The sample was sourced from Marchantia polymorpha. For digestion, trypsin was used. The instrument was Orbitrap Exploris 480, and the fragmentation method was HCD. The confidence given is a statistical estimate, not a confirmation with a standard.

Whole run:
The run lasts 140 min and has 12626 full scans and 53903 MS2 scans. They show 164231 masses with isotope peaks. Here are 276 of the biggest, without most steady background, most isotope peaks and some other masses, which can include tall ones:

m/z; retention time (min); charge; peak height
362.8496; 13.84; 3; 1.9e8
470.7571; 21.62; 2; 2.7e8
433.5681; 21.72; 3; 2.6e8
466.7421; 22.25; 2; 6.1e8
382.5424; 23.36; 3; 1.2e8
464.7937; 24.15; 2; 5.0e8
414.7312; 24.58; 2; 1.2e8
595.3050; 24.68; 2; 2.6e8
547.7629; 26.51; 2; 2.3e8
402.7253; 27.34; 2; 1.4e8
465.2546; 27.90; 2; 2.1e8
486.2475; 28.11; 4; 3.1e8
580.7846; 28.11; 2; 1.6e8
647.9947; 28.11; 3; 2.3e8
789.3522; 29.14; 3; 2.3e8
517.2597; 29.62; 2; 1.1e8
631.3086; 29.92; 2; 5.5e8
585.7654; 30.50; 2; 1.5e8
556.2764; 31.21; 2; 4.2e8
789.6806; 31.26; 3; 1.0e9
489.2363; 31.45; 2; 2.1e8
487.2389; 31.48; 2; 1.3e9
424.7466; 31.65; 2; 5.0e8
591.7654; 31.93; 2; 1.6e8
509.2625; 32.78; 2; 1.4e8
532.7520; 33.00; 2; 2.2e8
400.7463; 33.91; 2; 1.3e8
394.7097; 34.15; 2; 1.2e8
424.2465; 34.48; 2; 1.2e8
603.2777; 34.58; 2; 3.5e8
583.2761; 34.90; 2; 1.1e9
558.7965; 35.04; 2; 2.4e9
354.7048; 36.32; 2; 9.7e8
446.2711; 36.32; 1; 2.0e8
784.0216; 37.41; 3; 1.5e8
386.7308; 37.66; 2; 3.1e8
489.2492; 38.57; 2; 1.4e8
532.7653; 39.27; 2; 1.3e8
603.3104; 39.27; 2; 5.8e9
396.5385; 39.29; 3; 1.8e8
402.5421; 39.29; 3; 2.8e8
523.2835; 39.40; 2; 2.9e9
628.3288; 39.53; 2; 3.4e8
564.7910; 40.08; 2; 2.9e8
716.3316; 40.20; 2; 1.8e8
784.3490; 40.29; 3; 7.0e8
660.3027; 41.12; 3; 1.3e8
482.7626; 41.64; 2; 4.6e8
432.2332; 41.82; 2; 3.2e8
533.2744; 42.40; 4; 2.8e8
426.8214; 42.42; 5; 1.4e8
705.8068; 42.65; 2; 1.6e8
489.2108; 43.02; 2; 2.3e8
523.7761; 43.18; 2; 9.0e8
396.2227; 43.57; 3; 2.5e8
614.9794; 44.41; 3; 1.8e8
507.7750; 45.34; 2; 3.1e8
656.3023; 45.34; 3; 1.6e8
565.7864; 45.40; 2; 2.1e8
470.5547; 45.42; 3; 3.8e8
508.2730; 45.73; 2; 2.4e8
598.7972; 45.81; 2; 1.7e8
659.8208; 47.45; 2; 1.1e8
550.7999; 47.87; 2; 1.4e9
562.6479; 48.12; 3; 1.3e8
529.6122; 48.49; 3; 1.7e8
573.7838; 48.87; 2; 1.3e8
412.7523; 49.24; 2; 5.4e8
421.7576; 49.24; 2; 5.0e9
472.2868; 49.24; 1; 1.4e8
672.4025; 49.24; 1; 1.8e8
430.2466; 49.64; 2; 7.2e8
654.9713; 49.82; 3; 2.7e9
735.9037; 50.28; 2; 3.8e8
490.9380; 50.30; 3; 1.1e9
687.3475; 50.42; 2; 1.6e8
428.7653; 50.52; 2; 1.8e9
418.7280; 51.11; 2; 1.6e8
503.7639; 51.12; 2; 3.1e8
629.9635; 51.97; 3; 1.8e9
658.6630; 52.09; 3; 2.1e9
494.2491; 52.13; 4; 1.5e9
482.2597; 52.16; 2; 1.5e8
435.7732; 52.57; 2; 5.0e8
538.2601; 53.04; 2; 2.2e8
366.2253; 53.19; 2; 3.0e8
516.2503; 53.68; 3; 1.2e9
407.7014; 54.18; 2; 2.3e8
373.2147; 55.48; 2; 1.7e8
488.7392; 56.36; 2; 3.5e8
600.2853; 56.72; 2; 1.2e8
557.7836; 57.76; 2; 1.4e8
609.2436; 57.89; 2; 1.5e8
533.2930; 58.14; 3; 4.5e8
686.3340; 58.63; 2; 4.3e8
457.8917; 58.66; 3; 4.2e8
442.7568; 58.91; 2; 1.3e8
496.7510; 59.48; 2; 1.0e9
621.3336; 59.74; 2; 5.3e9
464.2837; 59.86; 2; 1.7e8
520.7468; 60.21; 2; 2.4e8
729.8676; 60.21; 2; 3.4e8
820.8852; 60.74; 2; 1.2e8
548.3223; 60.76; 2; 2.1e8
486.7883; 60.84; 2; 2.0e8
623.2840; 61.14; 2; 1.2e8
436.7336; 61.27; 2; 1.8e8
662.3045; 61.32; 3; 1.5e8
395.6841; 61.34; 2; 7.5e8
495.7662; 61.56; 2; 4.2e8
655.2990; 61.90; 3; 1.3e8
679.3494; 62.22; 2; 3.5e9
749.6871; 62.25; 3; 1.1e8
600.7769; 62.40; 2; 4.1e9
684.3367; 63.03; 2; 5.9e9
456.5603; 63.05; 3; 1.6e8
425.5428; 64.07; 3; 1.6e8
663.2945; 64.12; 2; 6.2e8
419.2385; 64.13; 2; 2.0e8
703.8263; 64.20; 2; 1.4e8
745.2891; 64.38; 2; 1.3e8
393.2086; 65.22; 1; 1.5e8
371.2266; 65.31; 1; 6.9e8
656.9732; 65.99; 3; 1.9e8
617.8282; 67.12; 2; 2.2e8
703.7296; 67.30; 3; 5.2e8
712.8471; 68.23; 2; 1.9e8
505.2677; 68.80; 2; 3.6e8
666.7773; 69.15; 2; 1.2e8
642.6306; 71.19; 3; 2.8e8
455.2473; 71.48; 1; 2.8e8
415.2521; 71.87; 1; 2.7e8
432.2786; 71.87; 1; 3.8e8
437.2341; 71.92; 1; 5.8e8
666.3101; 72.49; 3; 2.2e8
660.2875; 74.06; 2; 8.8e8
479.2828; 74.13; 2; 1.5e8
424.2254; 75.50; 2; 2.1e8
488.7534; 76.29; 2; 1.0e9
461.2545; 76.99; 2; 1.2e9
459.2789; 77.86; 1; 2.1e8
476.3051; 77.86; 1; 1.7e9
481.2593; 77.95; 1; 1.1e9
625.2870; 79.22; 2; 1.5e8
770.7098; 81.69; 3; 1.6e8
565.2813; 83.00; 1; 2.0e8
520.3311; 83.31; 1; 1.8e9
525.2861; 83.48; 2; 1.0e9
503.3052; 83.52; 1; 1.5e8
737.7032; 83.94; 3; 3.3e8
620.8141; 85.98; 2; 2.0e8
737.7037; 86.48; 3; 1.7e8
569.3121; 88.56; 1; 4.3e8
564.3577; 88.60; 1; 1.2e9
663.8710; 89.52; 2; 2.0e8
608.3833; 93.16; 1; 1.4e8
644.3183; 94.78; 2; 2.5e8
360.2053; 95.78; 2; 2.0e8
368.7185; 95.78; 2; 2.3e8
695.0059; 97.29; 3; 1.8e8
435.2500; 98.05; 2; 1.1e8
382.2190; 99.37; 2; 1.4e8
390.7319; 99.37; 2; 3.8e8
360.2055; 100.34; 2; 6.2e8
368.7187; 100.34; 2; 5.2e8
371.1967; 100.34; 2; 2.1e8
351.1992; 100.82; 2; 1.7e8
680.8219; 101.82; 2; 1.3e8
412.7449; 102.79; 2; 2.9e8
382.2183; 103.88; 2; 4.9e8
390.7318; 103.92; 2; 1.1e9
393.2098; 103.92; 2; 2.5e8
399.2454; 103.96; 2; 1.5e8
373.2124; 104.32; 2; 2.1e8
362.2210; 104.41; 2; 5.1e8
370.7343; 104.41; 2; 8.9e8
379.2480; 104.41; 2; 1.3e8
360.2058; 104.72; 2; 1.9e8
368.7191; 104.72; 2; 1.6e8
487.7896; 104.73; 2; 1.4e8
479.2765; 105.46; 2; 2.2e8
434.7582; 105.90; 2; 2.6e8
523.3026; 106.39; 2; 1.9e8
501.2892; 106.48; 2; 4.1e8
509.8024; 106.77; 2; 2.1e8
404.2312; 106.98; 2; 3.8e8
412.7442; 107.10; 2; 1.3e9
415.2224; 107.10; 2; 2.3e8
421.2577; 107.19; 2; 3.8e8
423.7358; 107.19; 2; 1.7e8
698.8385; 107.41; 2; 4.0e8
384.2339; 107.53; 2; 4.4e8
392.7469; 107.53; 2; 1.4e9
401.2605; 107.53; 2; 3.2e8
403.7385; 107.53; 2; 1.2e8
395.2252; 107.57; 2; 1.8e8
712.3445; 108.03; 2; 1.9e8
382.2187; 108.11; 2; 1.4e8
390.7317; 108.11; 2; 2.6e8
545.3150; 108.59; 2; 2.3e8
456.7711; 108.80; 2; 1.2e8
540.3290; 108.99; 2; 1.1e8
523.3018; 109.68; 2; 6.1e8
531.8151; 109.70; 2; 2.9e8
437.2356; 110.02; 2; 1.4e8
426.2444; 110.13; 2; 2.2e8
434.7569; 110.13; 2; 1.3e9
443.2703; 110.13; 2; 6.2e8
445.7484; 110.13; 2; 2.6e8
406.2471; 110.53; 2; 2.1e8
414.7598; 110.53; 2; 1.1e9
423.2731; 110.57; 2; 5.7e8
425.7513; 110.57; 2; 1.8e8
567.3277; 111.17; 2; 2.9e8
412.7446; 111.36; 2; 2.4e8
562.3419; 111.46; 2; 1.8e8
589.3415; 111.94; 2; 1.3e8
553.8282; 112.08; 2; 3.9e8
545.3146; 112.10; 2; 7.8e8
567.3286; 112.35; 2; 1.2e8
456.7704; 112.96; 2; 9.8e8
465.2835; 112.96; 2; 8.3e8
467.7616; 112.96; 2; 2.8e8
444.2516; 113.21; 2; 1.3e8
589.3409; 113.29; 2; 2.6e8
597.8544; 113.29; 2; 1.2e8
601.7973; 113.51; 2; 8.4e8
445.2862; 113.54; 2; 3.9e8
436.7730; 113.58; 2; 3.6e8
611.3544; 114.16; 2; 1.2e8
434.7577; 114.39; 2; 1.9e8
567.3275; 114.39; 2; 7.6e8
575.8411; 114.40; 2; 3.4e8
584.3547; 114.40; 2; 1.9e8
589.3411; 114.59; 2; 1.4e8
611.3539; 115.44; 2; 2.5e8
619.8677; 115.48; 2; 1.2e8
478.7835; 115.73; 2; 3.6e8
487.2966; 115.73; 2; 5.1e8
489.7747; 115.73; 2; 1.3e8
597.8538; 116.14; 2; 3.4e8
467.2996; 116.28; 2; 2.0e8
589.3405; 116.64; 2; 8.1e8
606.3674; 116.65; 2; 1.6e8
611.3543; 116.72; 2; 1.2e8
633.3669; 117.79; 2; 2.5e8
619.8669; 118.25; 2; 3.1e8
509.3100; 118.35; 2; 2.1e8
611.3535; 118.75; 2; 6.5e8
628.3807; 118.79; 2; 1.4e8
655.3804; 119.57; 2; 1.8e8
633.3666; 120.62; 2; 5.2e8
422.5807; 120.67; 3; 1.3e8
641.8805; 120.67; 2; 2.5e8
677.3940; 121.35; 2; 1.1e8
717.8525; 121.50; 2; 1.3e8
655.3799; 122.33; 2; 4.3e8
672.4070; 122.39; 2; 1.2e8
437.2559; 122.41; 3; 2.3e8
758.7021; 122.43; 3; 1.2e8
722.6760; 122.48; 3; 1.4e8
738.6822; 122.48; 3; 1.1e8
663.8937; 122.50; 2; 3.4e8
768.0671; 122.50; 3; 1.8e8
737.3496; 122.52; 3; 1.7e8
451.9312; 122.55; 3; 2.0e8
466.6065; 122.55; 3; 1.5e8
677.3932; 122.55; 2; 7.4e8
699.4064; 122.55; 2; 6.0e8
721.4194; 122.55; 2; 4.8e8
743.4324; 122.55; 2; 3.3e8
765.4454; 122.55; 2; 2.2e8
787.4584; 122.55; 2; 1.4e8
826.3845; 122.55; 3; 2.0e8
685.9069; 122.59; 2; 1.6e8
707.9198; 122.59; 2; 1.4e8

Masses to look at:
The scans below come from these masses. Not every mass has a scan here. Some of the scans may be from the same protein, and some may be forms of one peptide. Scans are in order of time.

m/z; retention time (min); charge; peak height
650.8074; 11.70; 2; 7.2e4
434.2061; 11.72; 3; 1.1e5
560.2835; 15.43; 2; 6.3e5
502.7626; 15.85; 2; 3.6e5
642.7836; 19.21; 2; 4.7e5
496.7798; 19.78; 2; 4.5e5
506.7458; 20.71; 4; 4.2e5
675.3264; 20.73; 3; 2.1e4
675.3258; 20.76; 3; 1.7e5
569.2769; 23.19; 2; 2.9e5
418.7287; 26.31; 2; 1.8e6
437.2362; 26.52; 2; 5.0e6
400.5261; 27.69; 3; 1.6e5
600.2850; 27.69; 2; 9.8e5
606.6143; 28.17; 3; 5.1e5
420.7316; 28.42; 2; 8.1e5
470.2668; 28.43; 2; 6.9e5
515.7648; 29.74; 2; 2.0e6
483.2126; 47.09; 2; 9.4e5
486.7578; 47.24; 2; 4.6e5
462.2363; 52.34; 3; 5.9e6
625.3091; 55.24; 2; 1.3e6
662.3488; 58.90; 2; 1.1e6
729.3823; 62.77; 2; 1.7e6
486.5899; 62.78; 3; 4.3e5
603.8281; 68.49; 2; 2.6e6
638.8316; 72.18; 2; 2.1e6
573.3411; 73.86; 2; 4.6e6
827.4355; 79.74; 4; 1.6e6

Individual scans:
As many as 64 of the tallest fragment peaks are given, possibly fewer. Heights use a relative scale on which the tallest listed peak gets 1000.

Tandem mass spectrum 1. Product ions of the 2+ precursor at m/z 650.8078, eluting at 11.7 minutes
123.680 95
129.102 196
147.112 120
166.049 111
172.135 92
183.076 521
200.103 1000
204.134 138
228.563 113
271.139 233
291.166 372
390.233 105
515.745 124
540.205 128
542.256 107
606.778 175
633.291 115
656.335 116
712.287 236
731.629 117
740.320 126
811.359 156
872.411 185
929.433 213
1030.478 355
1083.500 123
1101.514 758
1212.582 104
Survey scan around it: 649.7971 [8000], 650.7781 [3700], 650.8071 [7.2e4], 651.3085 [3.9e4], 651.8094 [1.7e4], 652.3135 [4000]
Assigned peaks: 129.102 y1-H2O | 147.112 y1 | 183.076 b2-NH3 | 200.103 b2 | 204.134 y2 | 271.139 b3 | 291.166 y3 | 390.233 y4 | 515.745 y10^2 | 542.256 y11-H2O^2 | 606.778 y12-NH3^2 | 656.335 y6 | 872.411 y8 | 929.433 y9 | 1030.478 y10 | 1083.500 y11-H2O | 1101.514 y11
Proposed peptide: AQATGSEHEVSGK [0.99]
Protein: Uncharacterized protein (Mp_1g20920, A0AAF6ASG5)

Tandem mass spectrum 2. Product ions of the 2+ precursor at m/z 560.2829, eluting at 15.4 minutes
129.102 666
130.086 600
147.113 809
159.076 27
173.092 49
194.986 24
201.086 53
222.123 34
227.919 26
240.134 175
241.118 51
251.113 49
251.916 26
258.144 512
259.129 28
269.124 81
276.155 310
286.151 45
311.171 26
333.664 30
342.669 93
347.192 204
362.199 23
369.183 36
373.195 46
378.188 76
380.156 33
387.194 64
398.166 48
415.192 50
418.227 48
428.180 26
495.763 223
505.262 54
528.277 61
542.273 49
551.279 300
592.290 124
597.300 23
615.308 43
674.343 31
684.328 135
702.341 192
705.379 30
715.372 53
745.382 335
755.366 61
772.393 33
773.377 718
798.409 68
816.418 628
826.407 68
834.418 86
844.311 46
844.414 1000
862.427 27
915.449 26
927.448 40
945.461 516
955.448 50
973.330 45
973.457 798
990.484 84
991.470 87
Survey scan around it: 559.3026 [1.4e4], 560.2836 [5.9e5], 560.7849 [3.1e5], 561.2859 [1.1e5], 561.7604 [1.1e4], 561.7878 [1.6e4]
Assigned peaks: 129.102 y1-H2O | 130.086 y1-NH3 | 147.113 y1 | 159.076 internal SA | 173.092 internal AE-CO | 201.086 internal AE | 258.144 y2-H2O | 259.129 y2-NH3 | 269.124 b2-NH3 | 276.155 y2 | 286.151 b2 | 342.669 b6-H2O^2 | 347.192 y3 | 378.188 b7-H2O^2 | 387.194 b7^2 | 398.166 b3-NH3 | 415.192 b3 | 418.227 y4 | 495.763 y9^2 | 505.262 y5 | 528.277 b4 | 551.279 prec-H2O^2 | 592.290 y6 | 597.300 b5-H2O | 615.308 b5 | 674.343 a6 | 684.328 b6-H2O | 702.341 b6 | 705.379 y7 | 745.382 a7 | 755.366 b7-H2O | 773.377 b7 | 816.418 a8 | 826.407 b8-H2O | 834.418 y8 | 844.414 b8 | 945.461 a9 | 955.448 b9-H2O | 973.457 b9
Proposed peptide: EREISSAAEK [0.99]
Protein: Uncharacterized protein (Mp_1g20920, A0AAF6ASG5)

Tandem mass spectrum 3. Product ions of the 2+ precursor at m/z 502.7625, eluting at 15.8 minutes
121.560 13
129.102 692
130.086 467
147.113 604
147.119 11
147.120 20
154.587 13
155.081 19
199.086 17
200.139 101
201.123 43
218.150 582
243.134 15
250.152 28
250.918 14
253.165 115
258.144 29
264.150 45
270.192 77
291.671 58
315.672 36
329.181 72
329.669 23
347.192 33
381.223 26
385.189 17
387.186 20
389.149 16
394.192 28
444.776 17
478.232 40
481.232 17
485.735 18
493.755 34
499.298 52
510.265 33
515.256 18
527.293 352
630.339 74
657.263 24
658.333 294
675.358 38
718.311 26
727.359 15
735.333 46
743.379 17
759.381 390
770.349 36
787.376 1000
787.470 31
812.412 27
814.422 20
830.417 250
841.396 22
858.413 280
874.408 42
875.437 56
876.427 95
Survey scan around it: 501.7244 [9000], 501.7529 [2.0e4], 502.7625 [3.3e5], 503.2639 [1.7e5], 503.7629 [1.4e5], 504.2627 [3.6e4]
Assigned peaks: 129.102 y1-H2O | 130.086 y1-NH3 | 147.113 y1 | 200.139 y2-H2O | 201.123 y2-NH3 | 218.150 y2 | 253.165 b2-NH3 | 264.150 b4^2 | 270.192 b2 | 329.181 y3-H2O | 329.669 b5^2 | 347.192 y3 | 381.223 b3-NH3 | 385.189 b6-H2O^2 | 389.149 internal QEM | 394.192 b6^2 | 478.232 y4 | 493.755 prec-H2O^2 | 499.298 a4 | 510.265 b4-NH3 | 527.293 b4 | 630.339 a5 | 658.333 b5 | 718.311 y6-NH3 | 735.333 y6 | 759.381 a6 | 770.349 b6-NH3 | 787.376 b6 | 830.417 a7 | 858.413 b7 | 874.408 y7-NH3
Proposed peptide: LRQEMEAK [0.99]
Protein: Uncharacterized protein (Mp_1g20920, A0AAF6ASG5)

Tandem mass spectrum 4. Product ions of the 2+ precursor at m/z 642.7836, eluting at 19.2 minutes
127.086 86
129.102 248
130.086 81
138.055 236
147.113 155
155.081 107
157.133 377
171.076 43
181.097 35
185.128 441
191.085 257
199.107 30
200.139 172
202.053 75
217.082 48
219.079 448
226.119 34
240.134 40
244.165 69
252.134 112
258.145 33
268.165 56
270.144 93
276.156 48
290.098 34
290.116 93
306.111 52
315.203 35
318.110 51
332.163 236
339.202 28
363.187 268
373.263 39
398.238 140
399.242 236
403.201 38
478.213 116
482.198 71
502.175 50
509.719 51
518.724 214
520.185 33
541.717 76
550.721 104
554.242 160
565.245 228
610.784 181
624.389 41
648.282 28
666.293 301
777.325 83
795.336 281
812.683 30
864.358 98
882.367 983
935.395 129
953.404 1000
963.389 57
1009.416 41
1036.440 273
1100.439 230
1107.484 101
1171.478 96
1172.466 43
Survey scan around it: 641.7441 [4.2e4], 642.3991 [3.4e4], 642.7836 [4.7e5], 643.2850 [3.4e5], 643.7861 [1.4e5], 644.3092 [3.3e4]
Assigned peaks: 129.102 y1-H2O | 130.086 y1-NH3 | 147.113 y1 | 157.133 a2 | 185.128 b2 | 191.085 internal AM[Oxidation]-CO | 217.082 internal SE | 219.079 internal AM[Oxidation] | 258.145 y2-H2O | 268.165 b3-CH4SO | 276.156 y2 | 290.098 internal SDS | 290.116 internal AM[Oxidation]A | 306.111 internal M[Oxidation]AS | 332.163 b3 | 339.202 b4-CH4SO | 363.187 y3 | 403.201 b4 | 478.213 y4 | 518.724 y10-CH4SO^2 | 541.717 y10-H2O^2 | 550.721 y10^2 | 565.245 y5 | 610.784 prec-CH4SO^2 | 648.282 y6-H2O | 666.293 y6 | 777.325 y7-H2O | 795.336 y7 | 864.358 y8-H2O | 882.367 y8 | 935.395 y9-H2O | 953.404 y9 | 1009.416 b10 | 1036.440 y10-CH4SO | 1100.439 y10 | 1107.484 y11-CH4SO | 1171.478 y11
Proposed peptide: LAM[Oxidation]ASETSDSEK [0.99]
Protein: Uncharacterized protein (Mp_1g20920, A0AAF6ASG5)

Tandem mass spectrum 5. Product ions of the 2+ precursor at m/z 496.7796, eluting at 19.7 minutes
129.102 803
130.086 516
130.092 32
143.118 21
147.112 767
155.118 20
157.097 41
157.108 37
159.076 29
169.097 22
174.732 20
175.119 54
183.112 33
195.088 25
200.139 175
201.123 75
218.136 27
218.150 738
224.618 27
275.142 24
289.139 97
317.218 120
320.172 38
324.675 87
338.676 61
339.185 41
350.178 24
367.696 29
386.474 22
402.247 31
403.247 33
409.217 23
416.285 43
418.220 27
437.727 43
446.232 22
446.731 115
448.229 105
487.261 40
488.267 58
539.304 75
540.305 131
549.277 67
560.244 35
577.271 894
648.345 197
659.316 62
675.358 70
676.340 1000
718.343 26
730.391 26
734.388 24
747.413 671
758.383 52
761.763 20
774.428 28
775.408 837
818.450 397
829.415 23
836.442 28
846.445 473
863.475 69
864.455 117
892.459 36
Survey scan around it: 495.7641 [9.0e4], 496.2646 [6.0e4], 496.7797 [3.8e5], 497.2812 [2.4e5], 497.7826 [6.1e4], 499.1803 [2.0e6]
Assigned peaks: 129.102 y1-H2O | 130.086 y1-NH3 | 147.112 y1 | 200.139 y2-H2O | 201.123 y2-NH3 | 218.150 y2 | 289.139 b4^2 | 317.218 y3 | 320.172 b2 | 338.676 b5^2 | 416.285 y4 | 448.229 b3 | 488.267 prec-NH3^2 | 549.277 a4 | 560.244 b4-NH3 | 577.271 b4 | 648.345 a5 | 659.316 b5-NH3 | 676.340 b5 | 747.413 a6 | 758.383 b6-NH3 | 775.408 b6 | 818.450 a7 | 829.415 b7-NH3 | 836.442 y7 | 846.445 b7
Proposed peptide: RYQEVVAK [0.99]
Protein: Uncharacterized protein (Mp_1g20920, A0AAF6ASG5)

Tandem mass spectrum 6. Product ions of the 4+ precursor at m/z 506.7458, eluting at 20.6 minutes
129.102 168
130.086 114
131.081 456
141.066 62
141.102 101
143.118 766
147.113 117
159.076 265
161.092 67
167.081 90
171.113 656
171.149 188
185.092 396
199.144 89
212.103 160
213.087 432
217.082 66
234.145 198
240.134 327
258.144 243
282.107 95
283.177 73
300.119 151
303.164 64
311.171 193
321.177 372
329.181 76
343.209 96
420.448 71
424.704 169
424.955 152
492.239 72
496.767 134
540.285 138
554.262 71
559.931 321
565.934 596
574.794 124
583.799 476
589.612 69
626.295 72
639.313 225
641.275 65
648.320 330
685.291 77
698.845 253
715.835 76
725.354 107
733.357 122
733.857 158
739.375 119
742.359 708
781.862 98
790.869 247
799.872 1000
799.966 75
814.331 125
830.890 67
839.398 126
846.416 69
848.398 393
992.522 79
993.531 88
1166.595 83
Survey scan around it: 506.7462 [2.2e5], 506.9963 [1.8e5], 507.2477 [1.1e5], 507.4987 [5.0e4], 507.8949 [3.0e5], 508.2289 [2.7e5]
Assigned peaks: 129.102 y1-H2O | 130.086 y1-NH3 | 131.081 internal AS-CO | 141.066 internal AS-H2O | 143.118 a2 | 147.113 y1 | 159.076 internal AS | 161.092 y3^2 | 167.081 internal SP-H2O | 171.113 b2 | 185.092 internal SP | 213.087 internal PD | 217.082 internal ES | 234.145 y2 | 240.134 b3-H2O | 258.144 b3 | 282.107 internal PDS-H2O | 300.119 internal PDS | 303.164 y3-H2O | 311.171 b4-H2O | 321.177 y3 | 329.181 b4 | 496.767 y9^2 | 540.285 y10^2 | 565.934 y16^3 | 574.794 y11-H2O^2 | 583.799 y11^2 | 589.612 y17^3 | 639.313 y12-H2O^2 | 648.320 y12^2 | 698.845 y13^2 | 733.357 y14-H2O^2 | 733.857 y14-H2O^2+i | 739.375 y7 | 742.359 y14^2 | 790.869 y15-H2O^2 | 799.872 y15^2 | 839.398 y16-H2O^2 | 848.398 y16^2 | 992.522 y9 | 993.531 y9+i | 1166.595 y11
Proposed peptide: VASAPDSTESSPRPSPHSSK [0.99]
Protein: Uncharacterized protein (Mp_1g20920, A0AAF6ASG5)

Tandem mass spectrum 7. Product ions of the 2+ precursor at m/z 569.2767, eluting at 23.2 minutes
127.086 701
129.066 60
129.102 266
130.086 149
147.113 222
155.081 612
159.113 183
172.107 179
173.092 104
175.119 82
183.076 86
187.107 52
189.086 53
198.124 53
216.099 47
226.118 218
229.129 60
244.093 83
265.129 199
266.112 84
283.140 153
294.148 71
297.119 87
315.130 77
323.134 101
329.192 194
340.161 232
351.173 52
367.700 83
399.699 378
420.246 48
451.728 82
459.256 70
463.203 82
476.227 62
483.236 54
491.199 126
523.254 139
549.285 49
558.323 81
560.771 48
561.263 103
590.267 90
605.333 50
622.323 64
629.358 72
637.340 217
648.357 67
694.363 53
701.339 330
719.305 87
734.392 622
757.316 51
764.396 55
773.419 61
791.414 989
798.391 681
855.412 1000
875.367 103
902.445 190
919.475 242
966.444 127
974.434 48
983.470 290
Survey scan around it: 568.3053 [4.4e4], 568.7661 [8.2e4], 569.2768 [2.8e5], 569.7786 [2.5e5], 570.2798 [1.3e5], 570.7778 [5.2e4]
Assigned peaks: 127.086 a2 | 155.081 b2 | 175.119 y1 | 198.124 internal PQ-CO | 226.118 internal PQ | 265.129 b3-H2O | 266.112 b3-NH3 | 283.140 b3 | 323.134 b4-NH3 | 329.192 y3 | 340.161 b4 | 351.173 y6^2 | 367.700 y7-CH4SO^2 | 399.699 y7^2 | 476.227 y4 | 637.340 y6-CH4SO | 701.339 y6 | 734.392 y7-CH4SO | 791.414 y8-CH4SO | 798.391 y7 | 855.412 y8 | 919.475 y9-CH4SO | 966.444 y9-NH3 | 983.470 y9
Proposed peptide: GPQGPPQM[Oxidation]GPR [0.99]
Protein: Photosystem I reaction center subunit VI, chloroplastic (AXG93_1838s1400, A0A176WF41)

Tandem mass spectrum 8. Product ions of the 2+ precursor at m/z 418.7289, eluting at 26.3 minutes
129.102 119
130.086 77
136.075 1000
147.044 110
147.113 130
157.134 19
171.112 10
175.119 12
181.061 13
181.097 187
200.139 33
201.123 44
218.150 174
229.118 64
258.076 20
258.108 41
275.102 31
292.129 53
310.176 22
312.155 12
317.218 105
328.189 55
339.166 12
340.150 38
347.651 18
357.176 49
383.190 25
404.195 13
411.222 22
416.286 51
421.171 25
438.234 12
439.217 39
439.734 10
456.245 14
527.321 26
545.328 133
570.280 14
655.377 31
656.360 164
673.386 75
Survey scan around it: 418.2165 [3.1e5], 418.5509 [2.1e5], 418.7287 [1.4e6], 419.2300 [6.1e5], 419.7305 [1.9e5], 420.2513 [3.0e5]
Compared with scan 5, this peptide measures about 156.10 Da lighter. Recurring here: scan 5's y1, y2, y3 and y4. Moved by the same mass: that scan's b3 to 292.129 (b2 here), b4 to 421.171 (b3 here).
Assigned peaks: 129.102 y1-H2O | 130.086 y1-NH3 | 136.075 immonium Y | 147.113 y1 | 171.112 internal VA | 200.139 y2-H2O | 201.123 y2-NH3 | 218.150 y2 | 229.118 internal EV | 258.108 internal QE | 275.102 b2-NH3 | 292.129 b2 | 317.218 y3 | 328.189 y6-H2O^2 | 339.166 internal QEV-H2O | 357.176 internal QEV | 416.286 y4 | 421.171 b3 | 456.245 internal QEVV | 527.321 y5-H2O | 545.328 y5 | 655.377 y6-H2O | 656.360 y6-NH3 | 673.386 y6
Proposed peptide: YQEVVAK [0.99]
Protein: Uncharacterized protein (Mp_1g20920, A0AAF6ASG5)

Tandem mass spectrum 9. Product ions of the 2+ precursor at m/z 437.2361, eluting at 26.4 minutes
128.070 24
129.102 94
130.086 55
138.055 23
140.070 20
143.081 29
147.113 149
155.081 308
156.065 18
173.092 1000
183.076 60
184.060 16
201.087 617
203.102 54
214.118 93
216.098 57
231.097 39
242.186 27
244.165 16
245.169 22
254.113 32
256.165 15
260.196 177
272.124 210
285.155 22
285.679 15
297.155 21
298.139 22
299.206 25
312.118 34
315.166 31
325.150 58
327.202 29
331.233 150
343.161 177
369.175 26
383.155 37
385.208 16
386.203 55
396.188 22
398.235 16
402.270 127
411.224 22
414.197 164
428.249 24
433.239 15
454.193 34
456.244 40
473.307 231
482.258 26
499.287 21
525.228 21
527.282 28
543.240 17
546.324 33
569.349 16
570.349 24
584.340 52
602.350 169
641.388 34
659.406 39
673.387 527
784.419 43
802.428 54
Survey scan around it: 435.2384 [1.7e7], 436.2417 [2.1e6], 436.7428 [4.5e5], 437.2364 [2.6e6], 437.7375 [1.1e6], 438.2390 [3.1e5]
Assigned peaks: 129.102 y1-H2O | 130.086 y1-NH3 | 143.081 internal AA | 147.113 y1 | 173.092 a2 | 183.076 b2-H2O | 201.087 b2 | 214.118 internal AAA | 242.186 y2-H2O | 254.113 b3-H2O | 256.165 internal AAL | 260.196 y2 | 272.124 b3 | 327.202 internal AAAL | 331.233 y3 | 343.161 internal AEAA | 383.155 b4-H2O | 402.270 y4 | 454.193 b5-H2O | 473.307 y5 | 525.228 b6-H2O | 543.240 b6 | 584.340 y6-H2O | 602.350 y6 | 673.387 y7 | 784.419 y8-H2O | 802.428 y8
Proposed peptide: AEAEAAALK [0.99]
Protein: Uncharacterized protein (Mp_1g20920, A0AAF6ASG5)

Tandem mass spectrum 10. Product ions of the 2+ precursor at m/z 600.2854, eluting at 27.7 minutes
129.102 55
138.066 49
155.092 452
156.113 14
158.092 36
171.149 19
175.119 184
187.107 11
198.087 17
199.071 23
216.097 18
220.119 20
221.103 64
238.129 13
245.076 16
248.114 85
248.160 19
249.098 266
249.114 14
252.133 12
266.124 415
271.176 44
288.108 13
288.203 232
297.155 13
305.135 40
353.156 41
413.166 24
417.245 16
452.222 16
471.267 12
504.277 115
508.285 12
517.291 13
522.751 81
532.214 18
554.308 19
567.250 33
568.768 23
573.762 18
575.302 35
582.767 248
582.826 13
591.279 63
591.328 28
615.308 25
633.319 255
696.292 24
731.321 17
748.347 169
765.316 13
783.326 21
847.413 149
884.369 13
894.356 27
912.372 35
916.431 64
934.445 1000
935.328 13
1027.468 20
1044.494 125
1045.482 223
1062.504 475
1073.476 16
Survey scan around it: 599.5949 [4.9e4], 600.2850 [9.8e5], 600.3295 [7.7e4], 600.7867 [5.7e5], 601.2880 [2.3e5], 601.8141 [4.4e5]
Assigned peaks: 158.092 y1-NH3 | 175.119 y1 | 187.107 internal SV | 198.087 internal QS-H2O | 216.097 internal QS | 238.129 a2 | 245.076 internal DE | 248.114 b2-H2O | 249.098 b2-NH3 | 266.124 b2 | 271.176 y2-NH3 | 288.203 y2 | 353.156 b3 | 417.245 y3 | 452.222 b4 | 504.277 y4 | 522.751 y9-H2O^2 | 567.250 b5 | 591.279 prec-H2O^2 | 615.308 y5-H2O | 633.319 y5 | 696.292 b6 | 731.321 y6-NH3 | 748.347 y6 | 765.316 b7-H2O | 783.326 b7 | 847.413 y7 | 884.369 a8 | 894.356 b8-H2O | 912.372 b8 | 916.431 y8-H2O | 934.445 y8 | 1044.494 y9-H2O | 1045.482 y9-NH3 | 1062.504 y9
Proposed peptide: HQSVDESELR [0.99]
Protein: Uncharacterized protein (Mp_1g20920, A0AAF6ASG5)

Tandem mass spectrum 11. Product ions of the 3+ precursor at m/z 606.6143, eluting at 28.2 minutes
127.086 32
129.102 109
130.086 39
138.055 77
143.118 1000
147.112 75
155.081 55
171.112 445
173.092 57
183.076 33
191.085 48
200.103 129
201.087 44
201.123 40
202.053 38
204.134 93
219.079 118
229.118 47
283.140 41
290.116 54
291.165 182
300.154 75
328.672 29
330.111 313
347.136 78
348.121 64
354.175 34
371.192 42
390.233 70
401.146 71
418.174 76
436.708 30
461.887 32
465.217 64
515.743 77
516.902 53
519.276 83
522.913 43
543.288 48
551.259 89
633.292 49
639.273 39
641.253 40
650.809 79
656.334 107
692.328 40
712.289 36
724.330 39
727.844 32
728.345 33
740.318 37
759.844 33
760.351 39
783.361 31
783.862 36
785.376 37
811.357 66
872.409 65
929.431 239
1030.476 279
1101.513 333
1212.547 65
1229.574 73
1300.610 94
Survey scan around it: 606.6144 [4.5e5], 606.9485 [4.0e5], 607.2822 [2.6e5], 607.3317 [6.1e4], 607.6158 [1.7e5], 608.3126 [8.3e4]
Relative to scan 1, the neutral mass is about 517.22 Da heavier. Shared peaks include that scan's y3, y4, y6, y8, y9, y10, y10^2 and y11.
Assigned peaks: 129.102 y1-H2O | 130.086 y1-NH3 | 143.118 a2 | 147.112 y1 | 155.081 internal AT-H2O | 171.112 b2 | 173.092 internal AT | 183.076 internal EA-H2O | 191.085 internal AM[Oxidation]-CO | 200.103 internal AQ | 201.087 internal EA | 201.123 internal VE-CO | 204.134 y2 | 219.079 internal AM[Oxidation] | 229.118 internal VE | 290.116 internal AM[Oxidation]A | 291.165 y3 | 300.154 b3 | 328.672 y6^2 | 330.111 internal EAM[Oxidation]-H2O | 347.136 internal M[Oxidation]AQ | 348.121 internal EAM[Oxidation] | 371.192 b4 | 390.233 y4 | 418.174 internal AM[Oxidation]AQ | 436.708 y8^2 | 465.217 y9^2 | 515.743 y10^2 | 519.276 y5 | 551.259 y11^2 | 650.809 y13^2 | 656.334 y6 | 692.328 y14-CH4SO^2 | 724.330 y14^2 | 727.844 y15-CH4SO^2 | 728.345 y15-CH4SO^2+i | 759.844 y15^2 | 760.351 y15^2+i | 785.376 y7 | 872.409 y8 | 929.431 y9 | 1030.476 y10 | 1101.513 y11 | 1212.547 y12-NH3 | 1229.574 y12 | 1300.610 y13
Proposed peptide: AVEAM[Oxidation]AQATGSEHEVSGK [0.99]
Protein: Uncharacterized protein (Mp_1g20920, A0AAF6ASG5)

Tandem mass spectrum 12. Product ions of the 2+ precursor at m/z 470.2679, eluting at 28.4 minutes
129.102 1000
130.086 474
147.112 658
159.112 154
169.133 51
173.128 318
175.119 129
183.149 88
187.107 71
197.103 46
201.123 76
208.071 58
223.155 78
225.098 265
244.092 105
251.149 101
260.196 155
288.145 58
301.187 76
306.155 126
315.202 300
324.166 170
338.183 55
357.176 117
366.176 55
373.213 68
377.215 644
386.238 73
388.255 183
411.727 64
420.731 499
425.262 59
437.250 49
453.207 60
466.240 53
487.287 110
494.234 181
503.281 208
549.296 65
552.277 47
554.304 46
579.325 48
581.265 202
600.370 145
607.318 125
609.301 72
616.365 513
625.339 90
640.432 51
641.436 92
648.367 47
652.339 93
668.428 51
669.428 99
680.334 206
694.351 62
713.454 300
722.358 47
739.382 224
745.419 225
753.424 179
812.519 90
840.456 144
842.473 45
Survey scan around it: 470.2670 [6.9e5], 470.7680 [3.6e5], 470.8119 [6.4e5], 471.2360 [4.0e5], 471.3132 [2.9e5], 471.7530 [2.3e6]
Assigned peaks: 129.102 y1-H2O | 130.086 y1-NH3 | 147.112 y1 | 159.112 a2 | 187.107 b2 | 197.103 internal SH-CO | 223.155 internal HL-CO | 225.098 internal SH | 244.092 internal DGA | 251.149 internal HL | 260.196 y2 | 306.155 b3-H2O | 324.166 b3 | 338.183 internal SHL | 357.176 internal LDGA | 366.176 internal HLD | 377.215 y7^2 | 388.255 y4 | 411.727 y8-H2O^2 | 420.731 y8^2 | 437.250 b4 | 453.207 internal SHLD | 503.281 y5 | 552.277 b5 | 609.301 b6 | 616.365 y6 | 652.339 a7 | 680.334 b7 | 753.424 y7 | 840.456 y8
Proposed peptide: VSHLDGALK [0.99]
Protein: Uncharacterized protein (Mp_1g20920, A0AAF6ASG5)
Another precursor seems to contribute: SLNAEIHR (2+, m/z 470.25): 175.119 y1 | 201.123 b2 | 425.262 y3 | 554.304 y4 | 625.339 y5 | 739.382 y6

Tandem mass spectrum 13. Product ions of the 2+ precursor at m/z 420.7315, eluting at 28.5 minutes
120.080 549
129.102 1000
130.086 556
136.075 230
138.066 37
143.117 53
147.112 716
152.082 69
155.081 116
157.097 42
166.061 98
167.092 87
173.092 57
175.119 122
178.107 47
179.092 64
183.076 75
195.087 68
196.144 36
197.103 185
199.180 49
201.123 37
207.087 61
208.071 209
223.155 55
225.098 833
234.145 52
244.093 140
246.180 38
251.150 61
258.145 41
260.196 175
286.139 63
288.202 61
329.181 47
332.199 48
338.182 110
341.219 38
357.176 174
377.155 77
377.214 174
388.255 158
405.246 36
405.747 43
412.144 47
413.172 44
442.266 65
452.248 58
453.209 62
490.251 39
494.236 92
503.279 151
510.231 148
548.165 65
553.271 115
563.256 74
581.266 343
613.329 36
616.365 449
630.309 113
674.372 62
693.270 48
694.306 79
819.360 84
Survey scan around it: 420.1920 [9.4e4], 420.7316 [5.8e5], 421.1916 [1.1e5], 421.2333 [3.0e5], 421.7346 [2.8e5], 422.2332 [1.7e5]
Compared with scan 12, this peptide measures about 99.07 Da lighter. The two peak together, so the shorter may have broken off the longer in the ion source. Recurring here: scan 12's y1, y2, y4, y5, y6 and y7^2. Moved by the same mass: scan 12's b3 to 225.098 (b2 here), b4 to 338.182 (b3 here), b5 to 453.209 (b4 here), b6 to 510.231 (b5 here), b7 to 581.266 (b6 here).
Assigned peaks: 129.102 y1-H2O | 130.086 y1-NH3 | 147.112 y1 | 197.103 a2 | 207.087 b2-H2O | 223.155 internal HL-CO | 225.098 b2 | 244.093 internal DGA | 251.150 internal HL | 260.196 y2 | 286.139 internal LDG | 338.182 b3 | 357.176 internal LDGA | 377.214 y7^2 | 388.255 y4 | 453.209 b4 | 503.279 y5 | 510.231 b5 | 553.271 a6 | 563.256 b6-H2O | 581.266 b6 | 616.365 y6
Proposed peptide: SHLDGALK [0.99]
Protein: Uncharacterized protein (Mp_1g20920, A0AAF6ASG5)

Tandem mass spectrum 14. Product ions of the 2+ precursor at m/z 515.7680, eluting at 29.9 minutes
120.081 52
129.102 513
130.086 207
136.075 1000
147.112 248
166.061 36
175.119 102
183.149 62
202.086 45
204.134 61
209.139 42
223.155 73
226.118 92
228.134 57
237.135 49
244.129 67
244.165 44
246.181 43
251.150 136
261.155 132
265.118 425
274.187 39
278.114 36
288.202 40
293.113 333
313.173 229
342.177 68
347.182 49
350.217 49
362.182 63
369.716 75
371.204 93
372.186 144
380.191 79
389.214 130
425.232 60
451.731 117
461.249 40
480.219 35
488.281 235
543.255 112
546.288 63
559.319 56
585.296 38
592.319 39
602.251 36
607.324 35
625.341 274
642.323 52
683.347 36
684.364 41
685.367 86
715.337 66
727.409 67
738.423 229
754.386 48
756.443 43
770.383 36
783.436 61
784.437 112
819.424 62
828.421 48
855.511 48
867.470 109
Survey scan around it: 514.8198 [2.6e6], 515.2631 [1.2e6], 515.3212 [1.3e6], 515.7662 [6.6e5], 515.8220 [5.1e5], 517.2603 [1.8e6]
Assigned peaks: 129.102 y1-H2O | 130.086 y1-NH3 | 136.075 immonium Y | 147.112 y1 | 209.139 internal HV-CO | 223.155 internal LH-CO | 228.134 internal VQ | 237.135 internal HV | 244.129 y2-NH3 | 251.150 internal LH | 261.155 y2 | 265.118 a2 | 293.113 b2 | 313.173 y5^2 | 342.177 internal VQN | 350.217 internal LHV | 362.182 internal ELH-H2O | 369.716 y6^2 | 371.204 y3-H2O | 372.186 y3-NH3 | 380.191 internal ELH | 389.214 y3 | 425.232 y7-H2O^2 | 488.281 y4 | 543.255 b4 | 625.341 y5 | 642.323 b5 | 738.423 y6 | 770.383 b6 | 867.470 y7
Proposed peptide: YELHVQNK [0.99]
Protein: Uncharacterized protein (Mp_1g20920, A0AAF6ASG5)

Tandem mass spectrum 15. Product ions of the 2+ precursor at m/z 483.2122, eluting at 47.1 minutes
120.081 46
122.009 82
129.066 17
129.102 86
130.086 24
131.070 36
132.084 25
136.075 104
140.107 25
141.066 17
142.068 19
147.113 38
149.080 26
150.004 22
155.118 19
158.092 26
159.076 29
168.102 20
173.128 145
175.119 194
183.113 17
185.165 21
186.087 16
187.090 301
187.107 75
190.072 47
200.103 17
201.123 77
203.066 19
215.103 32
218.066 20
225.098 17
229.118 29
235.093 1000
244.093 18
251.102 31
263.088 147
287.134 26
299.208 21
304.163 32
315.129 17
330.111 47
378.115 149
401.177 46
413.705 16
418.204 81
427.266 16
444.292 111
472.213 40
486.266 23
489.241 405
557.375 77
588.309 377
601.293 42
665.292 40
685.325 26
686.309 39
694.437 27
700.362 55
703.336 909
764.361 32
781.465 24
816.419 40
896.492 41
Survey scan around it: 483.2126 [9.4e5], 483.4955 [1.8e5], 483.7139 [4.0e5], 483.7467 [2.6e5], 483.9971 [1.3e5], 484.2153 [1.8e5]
Assigned peaks: 122.009 a1 | 158.092 y1-NH3 | 175.119 y1 | 186.087 internal AN | 187.107 internal DV-CO | 201.123 internal LD-CO | 215.103 internal DV | 229.118 internal LD | 235.093 a2 | 244.093 internal NE | 263.088 b2 | 287.134 y2-NH3 | 304.163 y2 | 315.129 internal ANE | 378.115 b3 | 401.177 y3-NH3 | 418.204 y3 | 472.213 y4-NH3 | 489.241 y4 | 588.309 y5 | 685.325 y6-H2O | 686.309 y6-NH3 | 703.336 y6 | 816.419 y7
Proposed peptide: C[Methylthio]LDVANER [0.99]
Protein: Uncharacterized protein (Mp_1g20920, A0AAF6ASG5)

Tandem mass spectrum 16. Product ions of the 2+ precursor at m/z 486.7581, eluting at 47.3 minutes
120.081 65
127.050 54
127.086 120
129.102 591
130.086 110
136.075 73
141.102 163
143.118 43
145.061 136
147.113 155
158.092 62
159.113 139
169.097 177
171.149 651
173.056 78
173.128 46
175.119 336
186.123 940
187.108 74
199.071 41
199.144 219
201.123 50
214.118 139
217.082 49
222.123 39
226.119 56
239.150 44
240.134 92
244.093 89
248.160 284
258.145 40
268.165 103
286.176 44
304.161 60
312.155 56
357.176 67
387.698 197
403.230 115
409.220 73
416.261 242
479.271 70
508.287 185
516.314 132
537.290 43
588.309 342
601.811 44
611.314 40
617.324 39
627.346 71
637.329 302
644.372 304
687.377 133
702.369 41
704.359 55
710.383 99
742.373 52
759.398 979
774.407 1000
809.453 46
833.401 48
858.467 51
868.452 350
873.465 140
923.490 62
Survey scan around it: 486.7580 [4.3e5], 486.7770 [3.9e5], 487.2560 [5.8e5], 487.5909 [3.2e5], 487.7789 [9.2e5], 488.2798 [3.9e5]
Assigned peaks: 158.092 y1-NH3 | 175.119 y1 | 186.123 a2 | 214.118 b2 | 304.161 y2 | 357.176 internal DQL | 403.230 y3 | 516.314 y4 | 627.346 y5-NH3 | 644.372 y5 | 742.373 y6-NH3 | 759.398 y6 | 858.467 y7
Proposed peptide: NVDQLVER [0.99]
Protein: Uncharacterized protein (Mp_1g20920, A0AAF6ASG5)
Another precursor seems to contribute: VVSVGDGIAR (2+, m/z 486.78): 199.144 b2 | 286.176 b3 | 416.261 y4 | 588.309 y6 | 687.377 y7 | 774.407 y8

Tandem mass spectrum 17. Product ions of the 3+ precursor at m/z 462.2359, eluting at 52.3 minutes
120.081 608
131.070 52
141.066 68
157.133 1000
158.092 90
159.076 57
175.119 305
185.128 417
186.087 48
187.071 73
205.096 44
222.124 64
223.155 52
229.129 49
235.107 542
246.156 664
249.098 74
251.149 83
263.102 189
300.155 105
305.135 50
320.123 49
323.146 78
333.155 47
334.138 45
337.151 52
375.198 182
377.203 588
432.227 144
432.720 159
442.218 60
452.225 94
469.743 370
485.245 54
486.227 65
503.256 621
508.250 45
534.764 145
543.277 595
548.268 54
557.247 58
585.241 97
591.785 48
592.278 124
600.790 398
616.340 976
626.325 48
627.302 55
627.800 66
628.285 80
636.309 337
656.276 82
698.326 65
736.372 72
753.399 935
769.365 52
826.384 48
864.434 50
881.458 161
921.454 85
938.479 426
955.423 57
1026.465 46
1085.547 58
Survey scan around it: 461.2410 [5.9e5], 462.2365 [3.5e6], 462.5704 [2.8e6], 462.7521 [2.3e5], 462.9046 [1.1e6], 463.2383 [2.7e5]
Assigned peaks: 120.081 immonium F | 157.133 a2 | 158.092 y1-NH3 | 159.076 internal AD-CO | 175.119 y1 | 185.128 b2 | 186.087 internal GQ | 187.071 internal AD | 205.096 internal FG | 223.155 internal HL-CO | 229.129 y2-NH3 | 235.107 internal DF-CO | 246.156 y2 | 251.149 internal HL | 263.102 internal DF | 300.155 b3 | 320.123 internal DFG | 323.146 internal GQH | 333.155 internal FGQ | 334.138 internal ADF | 375.198 y3 | 377.203 y6^2 | 432.227 y7-H2O^2 | 432.720 b8-H2O^2 | 469.743 y8^2 | 485.245 y4-H2O | 503.256 y4 | 508.250 internal HLQE | 534.764 y9-NH3^2 | 543.277 y9^2 | 591.785 y10-H2O^2 | 592.278 y10-NH3^2 | 600.790 y10^2 | 616.340 y5 | 627.302 y11-H2O^2 | 627.800 y11-NH3^2 | 636.309 y11^2 | 736.372 y6-NH3 | 753.399 y6 | 769.365 b7 | 864.434 b8-H2O | 881.458 y7 | 921.454 y8-NH3 | 938.479 y8 | 1085.547 y9
Proposed peptide: LADFGQHLQEAR [0.99]
Protein: Uncharacterized protein (Mp_1g20920, A0AAF6ASG5)

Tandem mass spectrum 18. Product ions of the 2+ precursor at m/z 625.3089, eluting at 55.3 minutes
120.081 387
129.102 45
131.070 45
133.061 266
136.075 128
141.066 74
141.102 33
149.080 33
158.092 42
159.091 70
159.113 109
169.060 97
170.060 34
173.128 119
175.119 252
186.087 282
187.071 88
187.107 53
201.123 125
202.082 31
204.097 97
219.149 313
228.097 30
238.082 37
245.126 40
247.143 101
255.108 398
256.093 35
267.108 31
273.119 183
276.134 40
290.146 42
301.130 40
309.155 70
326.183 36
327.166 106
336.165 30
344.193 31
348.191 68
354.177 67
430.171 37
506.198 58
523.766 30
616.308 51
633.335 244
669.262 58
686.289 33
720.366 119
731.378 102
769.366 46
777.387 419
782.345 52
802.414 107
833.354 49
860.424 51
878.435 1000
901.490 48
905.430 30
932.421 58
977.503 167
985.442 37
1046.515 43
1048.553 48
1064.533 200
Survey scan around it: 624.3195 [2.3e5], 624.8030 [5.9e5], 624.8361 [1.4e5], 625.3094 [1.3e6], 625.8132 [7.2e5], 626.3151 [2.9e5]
Assigned peaks: 120.081 immonium F | 158.092 a2 | 159.113 internal SV-CO | 169.060 b2-NH3 | 173.128 internal VT-CO | 175.119 y1 | 186.087 b2 | 187.107 internal SV | 201.123 internal VT | 202.082 internal NS | 219.149 internal FV-CO | 245.126 a3 | 247.143 internal FV | 255.108 b3-H2O | 256.093 b3-NH3 | 273.119 b3 | 290.146 y2 | 344.193 internal PFV | 354.177 b4-H2O | 523.766 y10-H2O^2 | 616.308 prec-H2O^2 | 633.335 y5 | 720.366 y6 | 777.387 y7 | 860.424 y8-H2O | 878.435 y8 | 977.503 y9 | 1046.515 y10-H2O | 1064.533 y10
Proposed peptide: ANSVTGSPFVDR [0.99]
Protein: Uncharacterized protein (Mp_1g20920, A0AAF6ASG5)

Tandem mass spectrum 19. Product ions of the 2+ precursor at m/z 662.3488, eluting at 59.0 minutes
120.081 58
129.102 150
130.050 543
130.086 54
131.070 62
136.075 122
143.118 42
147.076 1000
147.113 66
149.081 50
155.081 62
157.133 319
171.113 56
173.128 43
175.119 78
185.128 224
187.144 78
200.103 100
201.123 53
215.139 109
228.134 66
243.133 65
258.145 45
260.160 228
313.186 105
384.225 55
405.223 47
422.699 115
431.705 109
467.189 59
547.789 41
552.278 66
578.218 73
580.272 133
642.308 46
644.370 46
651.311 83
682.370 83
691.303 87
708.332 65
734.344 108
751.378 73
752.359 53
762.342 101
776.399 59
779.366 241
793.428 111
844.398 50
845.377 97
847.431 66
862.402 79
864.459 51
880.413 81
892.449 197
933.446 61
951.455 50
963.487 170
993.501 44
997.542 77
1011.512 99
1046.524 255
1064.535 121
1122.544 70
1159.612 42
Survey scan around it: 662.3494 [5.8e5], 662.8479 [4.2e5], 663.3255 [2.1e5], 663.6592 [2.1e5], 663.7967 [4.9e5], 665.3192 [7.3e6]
Assigned peaks: 130.050 y1-NH3 | 147.076 y1 | 157.133 a2 | 185.128 b2 | 187.144 internal TL-CO | 200.103 internal AQ | 215.139 internal TL | 243.133 y2-NH3 | 260.160 y2 | 313.186 b3 | 384.225 b4 | 467.189 internal AEEH | 642.308 b6 | 762.342 b7-NH3 | 779.366 b7 | 864.459 a8 | 892.449 b8 | 963.487 b9 | 993.501 y9-H2O | 1011.512 y9 | 1046.524 b10-H2O | 1064.535 b10 | 1122.544 y10-NH3 | 1159.612 b11-H2O
Proposed peptide: LAQAEEHLATLQ [0.99]
Protein: Uncharacterized protein (Mp_1g20920, A0AAF6ASG5)

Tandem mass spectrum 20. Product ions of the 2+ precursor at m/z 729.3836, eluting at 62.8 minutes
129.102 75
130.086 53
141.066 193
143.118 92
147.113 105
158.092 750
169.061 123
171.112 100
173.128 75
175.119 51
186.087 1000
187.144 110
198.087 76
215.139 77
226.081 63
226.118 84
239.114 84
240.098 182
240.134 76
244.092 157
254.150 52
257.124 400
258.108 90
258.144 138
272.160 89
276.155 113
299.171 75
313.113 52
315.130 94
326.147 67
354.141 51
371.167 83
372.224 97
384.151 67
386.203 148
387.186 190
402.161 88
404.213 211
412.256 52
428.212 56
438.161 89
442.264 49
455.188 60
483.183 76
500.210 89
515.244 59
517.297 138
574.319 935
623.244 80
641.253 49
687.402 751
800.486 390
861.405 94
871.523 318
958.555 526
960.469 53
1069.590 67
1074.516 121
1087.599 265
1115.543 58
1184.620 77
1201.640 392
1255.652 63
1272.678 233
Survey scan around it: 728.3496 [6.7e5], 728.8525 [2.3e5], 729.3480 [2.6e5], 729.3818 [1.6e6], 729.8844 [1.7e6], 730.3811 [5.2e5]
Assigned peaks: 129.102 y1-H2O | 130.086 y1-NH3 | 143.118 internal IG-CO | 147.113 y1 | 158.092 a2 | 169.061 b2-NH3 | 171.112 internal IG | 186.087 b2 | 226.081 internal NE-H2O | 239.114 b3-H2O | 240.098 b3-NH3 | 244.092 internal NE | 254.150 internal SAI-H2O | 257.124 b3 | 258.108 internal QE | 258.144 y2-H2O | 272.160 internal SAI | 276.155 y2 | 299.171 internal GLQ | 315.130 internal ANE | 354.141 b4-NH3 | 371.167 b4 | 386.203 y3-H2O | 387.186 y3-NH3 | 402.161 internal ANES | 404.213 y3 | 412.256 internal IGLQ | 428.212 internal GLQE | 483.183 b5-NH3 | 500.210 b5 | 517.297 y4 | 574.319 y5 | 641.253 b7-NH3 | 687.402 y6 | 800.486 y7 | 871.523 y8 | 958.555 y9 | 1069.590 y10-H2O | 1087.599 y10 | 1184.620 y11-NH3 | 1201.640 y11 | 1255.652 y12-NH3 | 1272.678 y12
Proposed peptide: NAANESAIIGLQEK [0.99]
Protein: Uncharacterized protein (Mp_1g20920, A0AAF6ASG5)

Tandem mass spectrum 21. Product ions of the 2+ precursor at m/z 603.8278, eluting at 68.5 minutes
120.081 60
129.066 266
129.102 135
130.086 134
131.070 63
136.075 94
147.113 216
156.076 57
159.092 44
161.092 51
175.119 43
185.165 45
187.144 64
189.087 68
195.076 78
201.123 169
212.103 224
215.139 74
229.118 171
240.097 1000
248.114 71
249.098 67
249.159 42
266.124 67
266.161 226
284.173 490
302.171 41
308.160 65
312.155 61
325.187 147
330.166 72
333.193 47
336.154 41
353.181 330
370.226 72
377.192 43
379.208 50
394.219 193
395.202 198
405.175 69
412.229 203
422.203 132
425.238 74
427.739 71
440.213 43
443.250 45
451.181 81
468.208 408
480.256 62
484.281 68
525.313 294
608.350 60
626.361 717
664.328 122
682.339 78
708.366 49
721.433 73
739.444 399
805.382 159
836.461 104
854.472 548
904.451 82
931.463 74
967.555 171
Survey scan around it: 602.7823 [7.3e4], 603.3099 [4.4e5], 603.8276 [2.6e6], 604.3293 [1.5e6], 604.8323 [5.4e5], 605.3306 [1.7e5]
Assigned peaks: 129.102 y1-H2O | 130.086 y1-NH3 | 147.113 y1 | 187.144 internal LT-CO | 201.123 internal LD-CO | 212.103 a2 | 215.139 internal LT | 229.118 internal LD | 240.097 b2 | 266.124 internal QH | 266.161 y2-H2O | 284.173 y2 | 312.155 internal DLT-H2O | 325.187 a3 | 330.166 internal DLT | 336.154 b3-NH3 | 353.181 b3 | 370.226 y6^2 | 379.208 internal IQH | 394.219 y3-H2O | 395.202 y3-NH3 | 412.229 y3 | 427.739 y7^2 | 440.213 a4 | 443.250 internal LDLT | 451.181 b4-NH3 | 468.208 b4 | 480.256 internal TIQH | 484.281 y8^2 | 525.313 y4 | 608.350 y5-H2O | 626.361 y5 | 664.328 b6-H2O | 682.339 b6 | 721.433 y6-H2O | 739.444 y6 | 836.461 y7-H2O | 854.472 y7 | 967.555 y8
Proposed peptide: [Gln->pyro-Glu]-QQLDLTIQHK [0.99]
Protein: Uncharacterized protein (Mp_1g20920, A0AAF6ASG5)

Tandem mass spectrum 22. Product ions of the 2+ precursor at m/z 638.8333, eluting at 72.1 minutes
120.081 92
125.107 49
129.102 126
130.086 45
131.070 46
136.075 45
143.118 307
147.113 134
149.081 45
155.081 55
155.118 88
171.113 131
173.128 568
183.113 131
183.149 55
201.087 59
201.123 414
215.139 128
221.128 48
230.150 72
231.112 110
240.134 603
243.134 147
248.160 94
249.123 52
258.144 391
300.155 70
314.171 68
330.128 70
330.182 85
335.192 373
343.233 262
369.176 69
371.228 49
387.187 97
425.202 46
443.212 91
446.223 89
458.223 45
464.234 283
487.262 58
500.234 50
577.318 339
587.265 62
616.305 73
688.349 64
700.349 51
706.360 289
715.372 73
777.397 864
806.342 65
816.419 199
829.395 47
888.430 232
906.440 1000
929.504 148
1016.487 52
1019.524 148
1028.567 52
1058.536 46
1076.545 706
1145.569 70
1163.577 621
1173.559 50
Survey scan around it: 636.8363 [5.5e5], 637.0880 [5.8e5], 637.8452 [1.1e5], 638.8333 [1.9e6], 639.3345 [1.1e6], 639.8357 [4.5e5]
Assigned peaks: 129.102 y1-H2O | 130.086 y1-NH3 | 143.118 internal GL-CO | 147.113 y1 | 171.113 internal GL | 173.128 a2 | 183.113 b2-H2O | 201.087 internal EA | 201.123 b2 | 215.139 internal LE-CO | 230.150 a3 | 240.134 b3-H2O | 243.134 internal LE | 248.160 y2 | 258.144 b3 | 300.155 internal GLE | 314.171 internal LEA | 330.128 internal EAE | 335.192 y3 | 343.233 a4 | 371.228 b4 | 387.187 internal SGLE | 443.212 internal LEAE | 446.223 y4-H2O | 464.234 y4 | 577.318 y5 | 688.349 y6-H2O | 700.349 b7 | 706.360 y6 | 777.397 y7 | 888.430 y8-H2O | 906.440 y8 | 1019.524 y9 | 1058.536 y10-H2O | 1076.545 y10 | 1145.569 y11-H2O | 1163.577 y11
Proposed peptide: LSGLEAELESTK [0.99]
Protein: Uncharacterized protein (Mp_1g20920, A0AAF6ASG5)

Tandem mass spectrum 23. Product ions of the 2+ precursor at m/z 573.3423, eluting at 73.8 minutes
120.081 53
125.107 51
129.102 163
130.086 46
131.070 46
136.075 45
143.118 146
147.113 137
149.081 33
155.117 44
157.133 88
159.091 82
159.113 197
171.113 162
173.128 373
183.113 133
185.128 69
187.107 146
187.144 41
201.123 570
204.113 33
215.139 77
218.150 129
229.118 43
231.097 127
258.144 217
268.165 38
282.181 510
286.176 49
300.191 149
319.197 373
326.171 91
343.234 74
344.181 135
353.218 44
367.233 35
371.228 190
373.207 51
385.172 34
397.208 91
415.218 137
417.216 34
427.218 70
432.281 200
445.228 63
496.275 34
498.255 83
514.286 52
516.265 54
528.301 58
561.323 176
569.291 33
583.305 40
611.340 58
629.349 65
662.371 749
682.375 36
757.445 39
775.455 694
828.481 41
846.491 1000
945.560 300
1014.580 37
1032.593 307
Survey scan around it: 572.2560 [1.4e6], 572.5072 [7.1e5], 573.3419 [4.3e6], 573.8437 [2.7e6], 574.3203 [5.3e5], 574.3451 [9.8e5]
Assigned peaks: 129.102 y1-H2O | 130.086 y1-NH3 | 143.118 internal VA-CO | 147.113 y1 | 157.133 internal AI-CO | 159.113 internal SV-CO | 171.113 internal VA | 173.128 a2 | 183.113 b2-H2O | 185.128 internal AI | 187.107 internal SV | 187.144 internal IT-CO | 201.123 b2 | 215.139 internal IT | 218.150 y2 | 231.097 internal TE | 258.144 internal SVA | 268.165 internal AIT-H2O | 282.181 b3-H2O | 286.176 internal AIT | 300.191 b3 | 319.197 y3 | 326.171 internal ITE-H2O | 343.234 a4 | 344.181 internal ITE | 353.218 b4-H2O | 371.228 b4 | 415.218 internal AITE | 432.281 y4 | 445.228 internal TEIT | 561.323 y5 | 662.371 y6 | 757.445 y7-H2O | 775.455 y7 | 828.481 y8-H2O | 846.491 y8 | 945.560 y9 | 1014.580 y10-H2O | 1032.593 y10
Proposed peptide: LSVAITEITAK [0.99]
Protein: Uncharacterized protein (Mp_1g20920, A0AAF6ASG5)

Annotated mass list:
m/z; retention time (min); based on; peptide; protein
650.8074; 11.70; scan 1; AQATGSEHEVSGK; Uncharacterized protein (A0AAF6ASG5)
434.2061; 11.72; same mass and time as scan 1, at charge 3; AQATGSEHEVSGK; Uncharacterized protein (A0AAF6ASG5)
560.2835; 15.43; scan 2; EREISSAAEK; Uncharacterized protein (A0AAF6ASG5)
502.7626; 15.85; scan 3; LRQEMEAK; Uncharacterized protein (A0AAF6ASG5)
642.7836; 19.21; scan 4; LAM[Oxidation]ASETSDSEK; Uncharacterized protein (A0AAF6ASG5)
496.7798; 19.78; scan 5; RYQEVVAK; Uncharacterized protein (A0AAF6ASG5)
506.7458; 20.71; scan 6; VASAPDSTESSPRPSPHSSK; Uncharacterized protein (A0AAF6ASG5)
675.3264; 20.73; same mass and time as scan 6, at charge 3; VASAPDSTESSPRPSPHSSK; Uncharacterized protein (A0AAF6ASG5)
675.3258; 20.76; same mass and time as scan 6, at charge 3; VASAPDSTESSPRPSPHSSK; Uncharacterized protein (A0AAF6ASG5)
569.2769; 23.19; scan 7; GPQGPPQM[Oxidation]GPR; Photosystem I reaction center subunit VI, chloroplastic (A0A176WF41)
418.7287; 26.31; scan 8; YQEVVAK; Uncharacterized protein (A0AAF6ASG5)
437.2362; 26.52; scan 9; AEAEAAALK; Uncharacterized protein (A0AAF6ASG5)
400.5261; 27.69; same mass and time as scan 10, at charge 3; HQSVDESELR; Uncharacterized protein (A0AAF6ASG5)
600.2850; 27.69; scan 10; HQSVDESELR; Uncharacterized protein (A0AAF6ASG5)
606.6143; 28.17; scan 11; AVEAM[Oxidation]AQATGSEHEVSGK; Uncharacterized protein (A0AAF6ASG5)
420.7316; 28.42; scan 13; SHLDGALK; Uncharacterized protein (A0AAF6ASG5)
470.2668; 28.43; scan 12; VSHLDGALK; Uncharacterized protein (A0AAF6ASG5)
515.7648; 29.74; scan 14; YELHVQNK; Uncharacterized protein (A0AAF6ASG5)
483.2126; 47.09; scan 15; C[Methylthio]LDVANER; Uncharacterized protein (A0AAF6ASG5)
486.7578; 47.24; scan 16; NVDQLVER; Uncharacterized protein (A0AAF6ASG5)
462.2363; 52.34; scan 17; LADFGQHLQEAR; Uncharacterized protein (A0AAF6ASG5)
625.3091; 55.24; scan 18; ANSVTGSPFVDR; Uncharacterized protein (A0AAF6ASG5)
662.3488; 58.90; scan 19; LAQAEEHLATLQ; Uncharacterized protein (A0AAF6ASG5)
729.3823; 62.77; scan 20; NAANESAIIGLQEK; Uncharacterized protein (A0AAF6ASG5)
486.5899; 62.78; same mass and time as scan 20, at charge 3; NAANESAIIGLQEK; Uncharacterized protein (A0AAF6ASG5)
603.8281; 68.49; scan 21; [Gln->pyro-Glu]-QQLDLTIQHK; Uncharacterized protein (A0AAF6ASG5)
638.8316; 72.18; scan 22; LSGLEAELESTK; Uncharacterized protein (A0AAF6ASG5)
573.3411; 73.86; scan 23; LSVAITEITAK; Uncharacterized protein (A0AAF6ASG5)
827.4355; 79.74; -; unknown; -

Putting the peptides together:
- Scans 1, 2, 3, 4, 5, 6, 8, 9, 10, 11, 12, 13, 14, 15, 16, 17, 18, 19, 20, 21, 22 and 23: 22 peptides of Uncharacterized protein (Mp_1g20920, A0AAF6ASG5). These scans cover residues 18-37, 102-112, 133-151, 158-166, 197-216, 273-280, 516-527, 565-576, 579-592, 697-714, 785-792, 830-841, 850-857, 920-927, 962-971, 975-984 and 1072-1083 of its 1229 residues.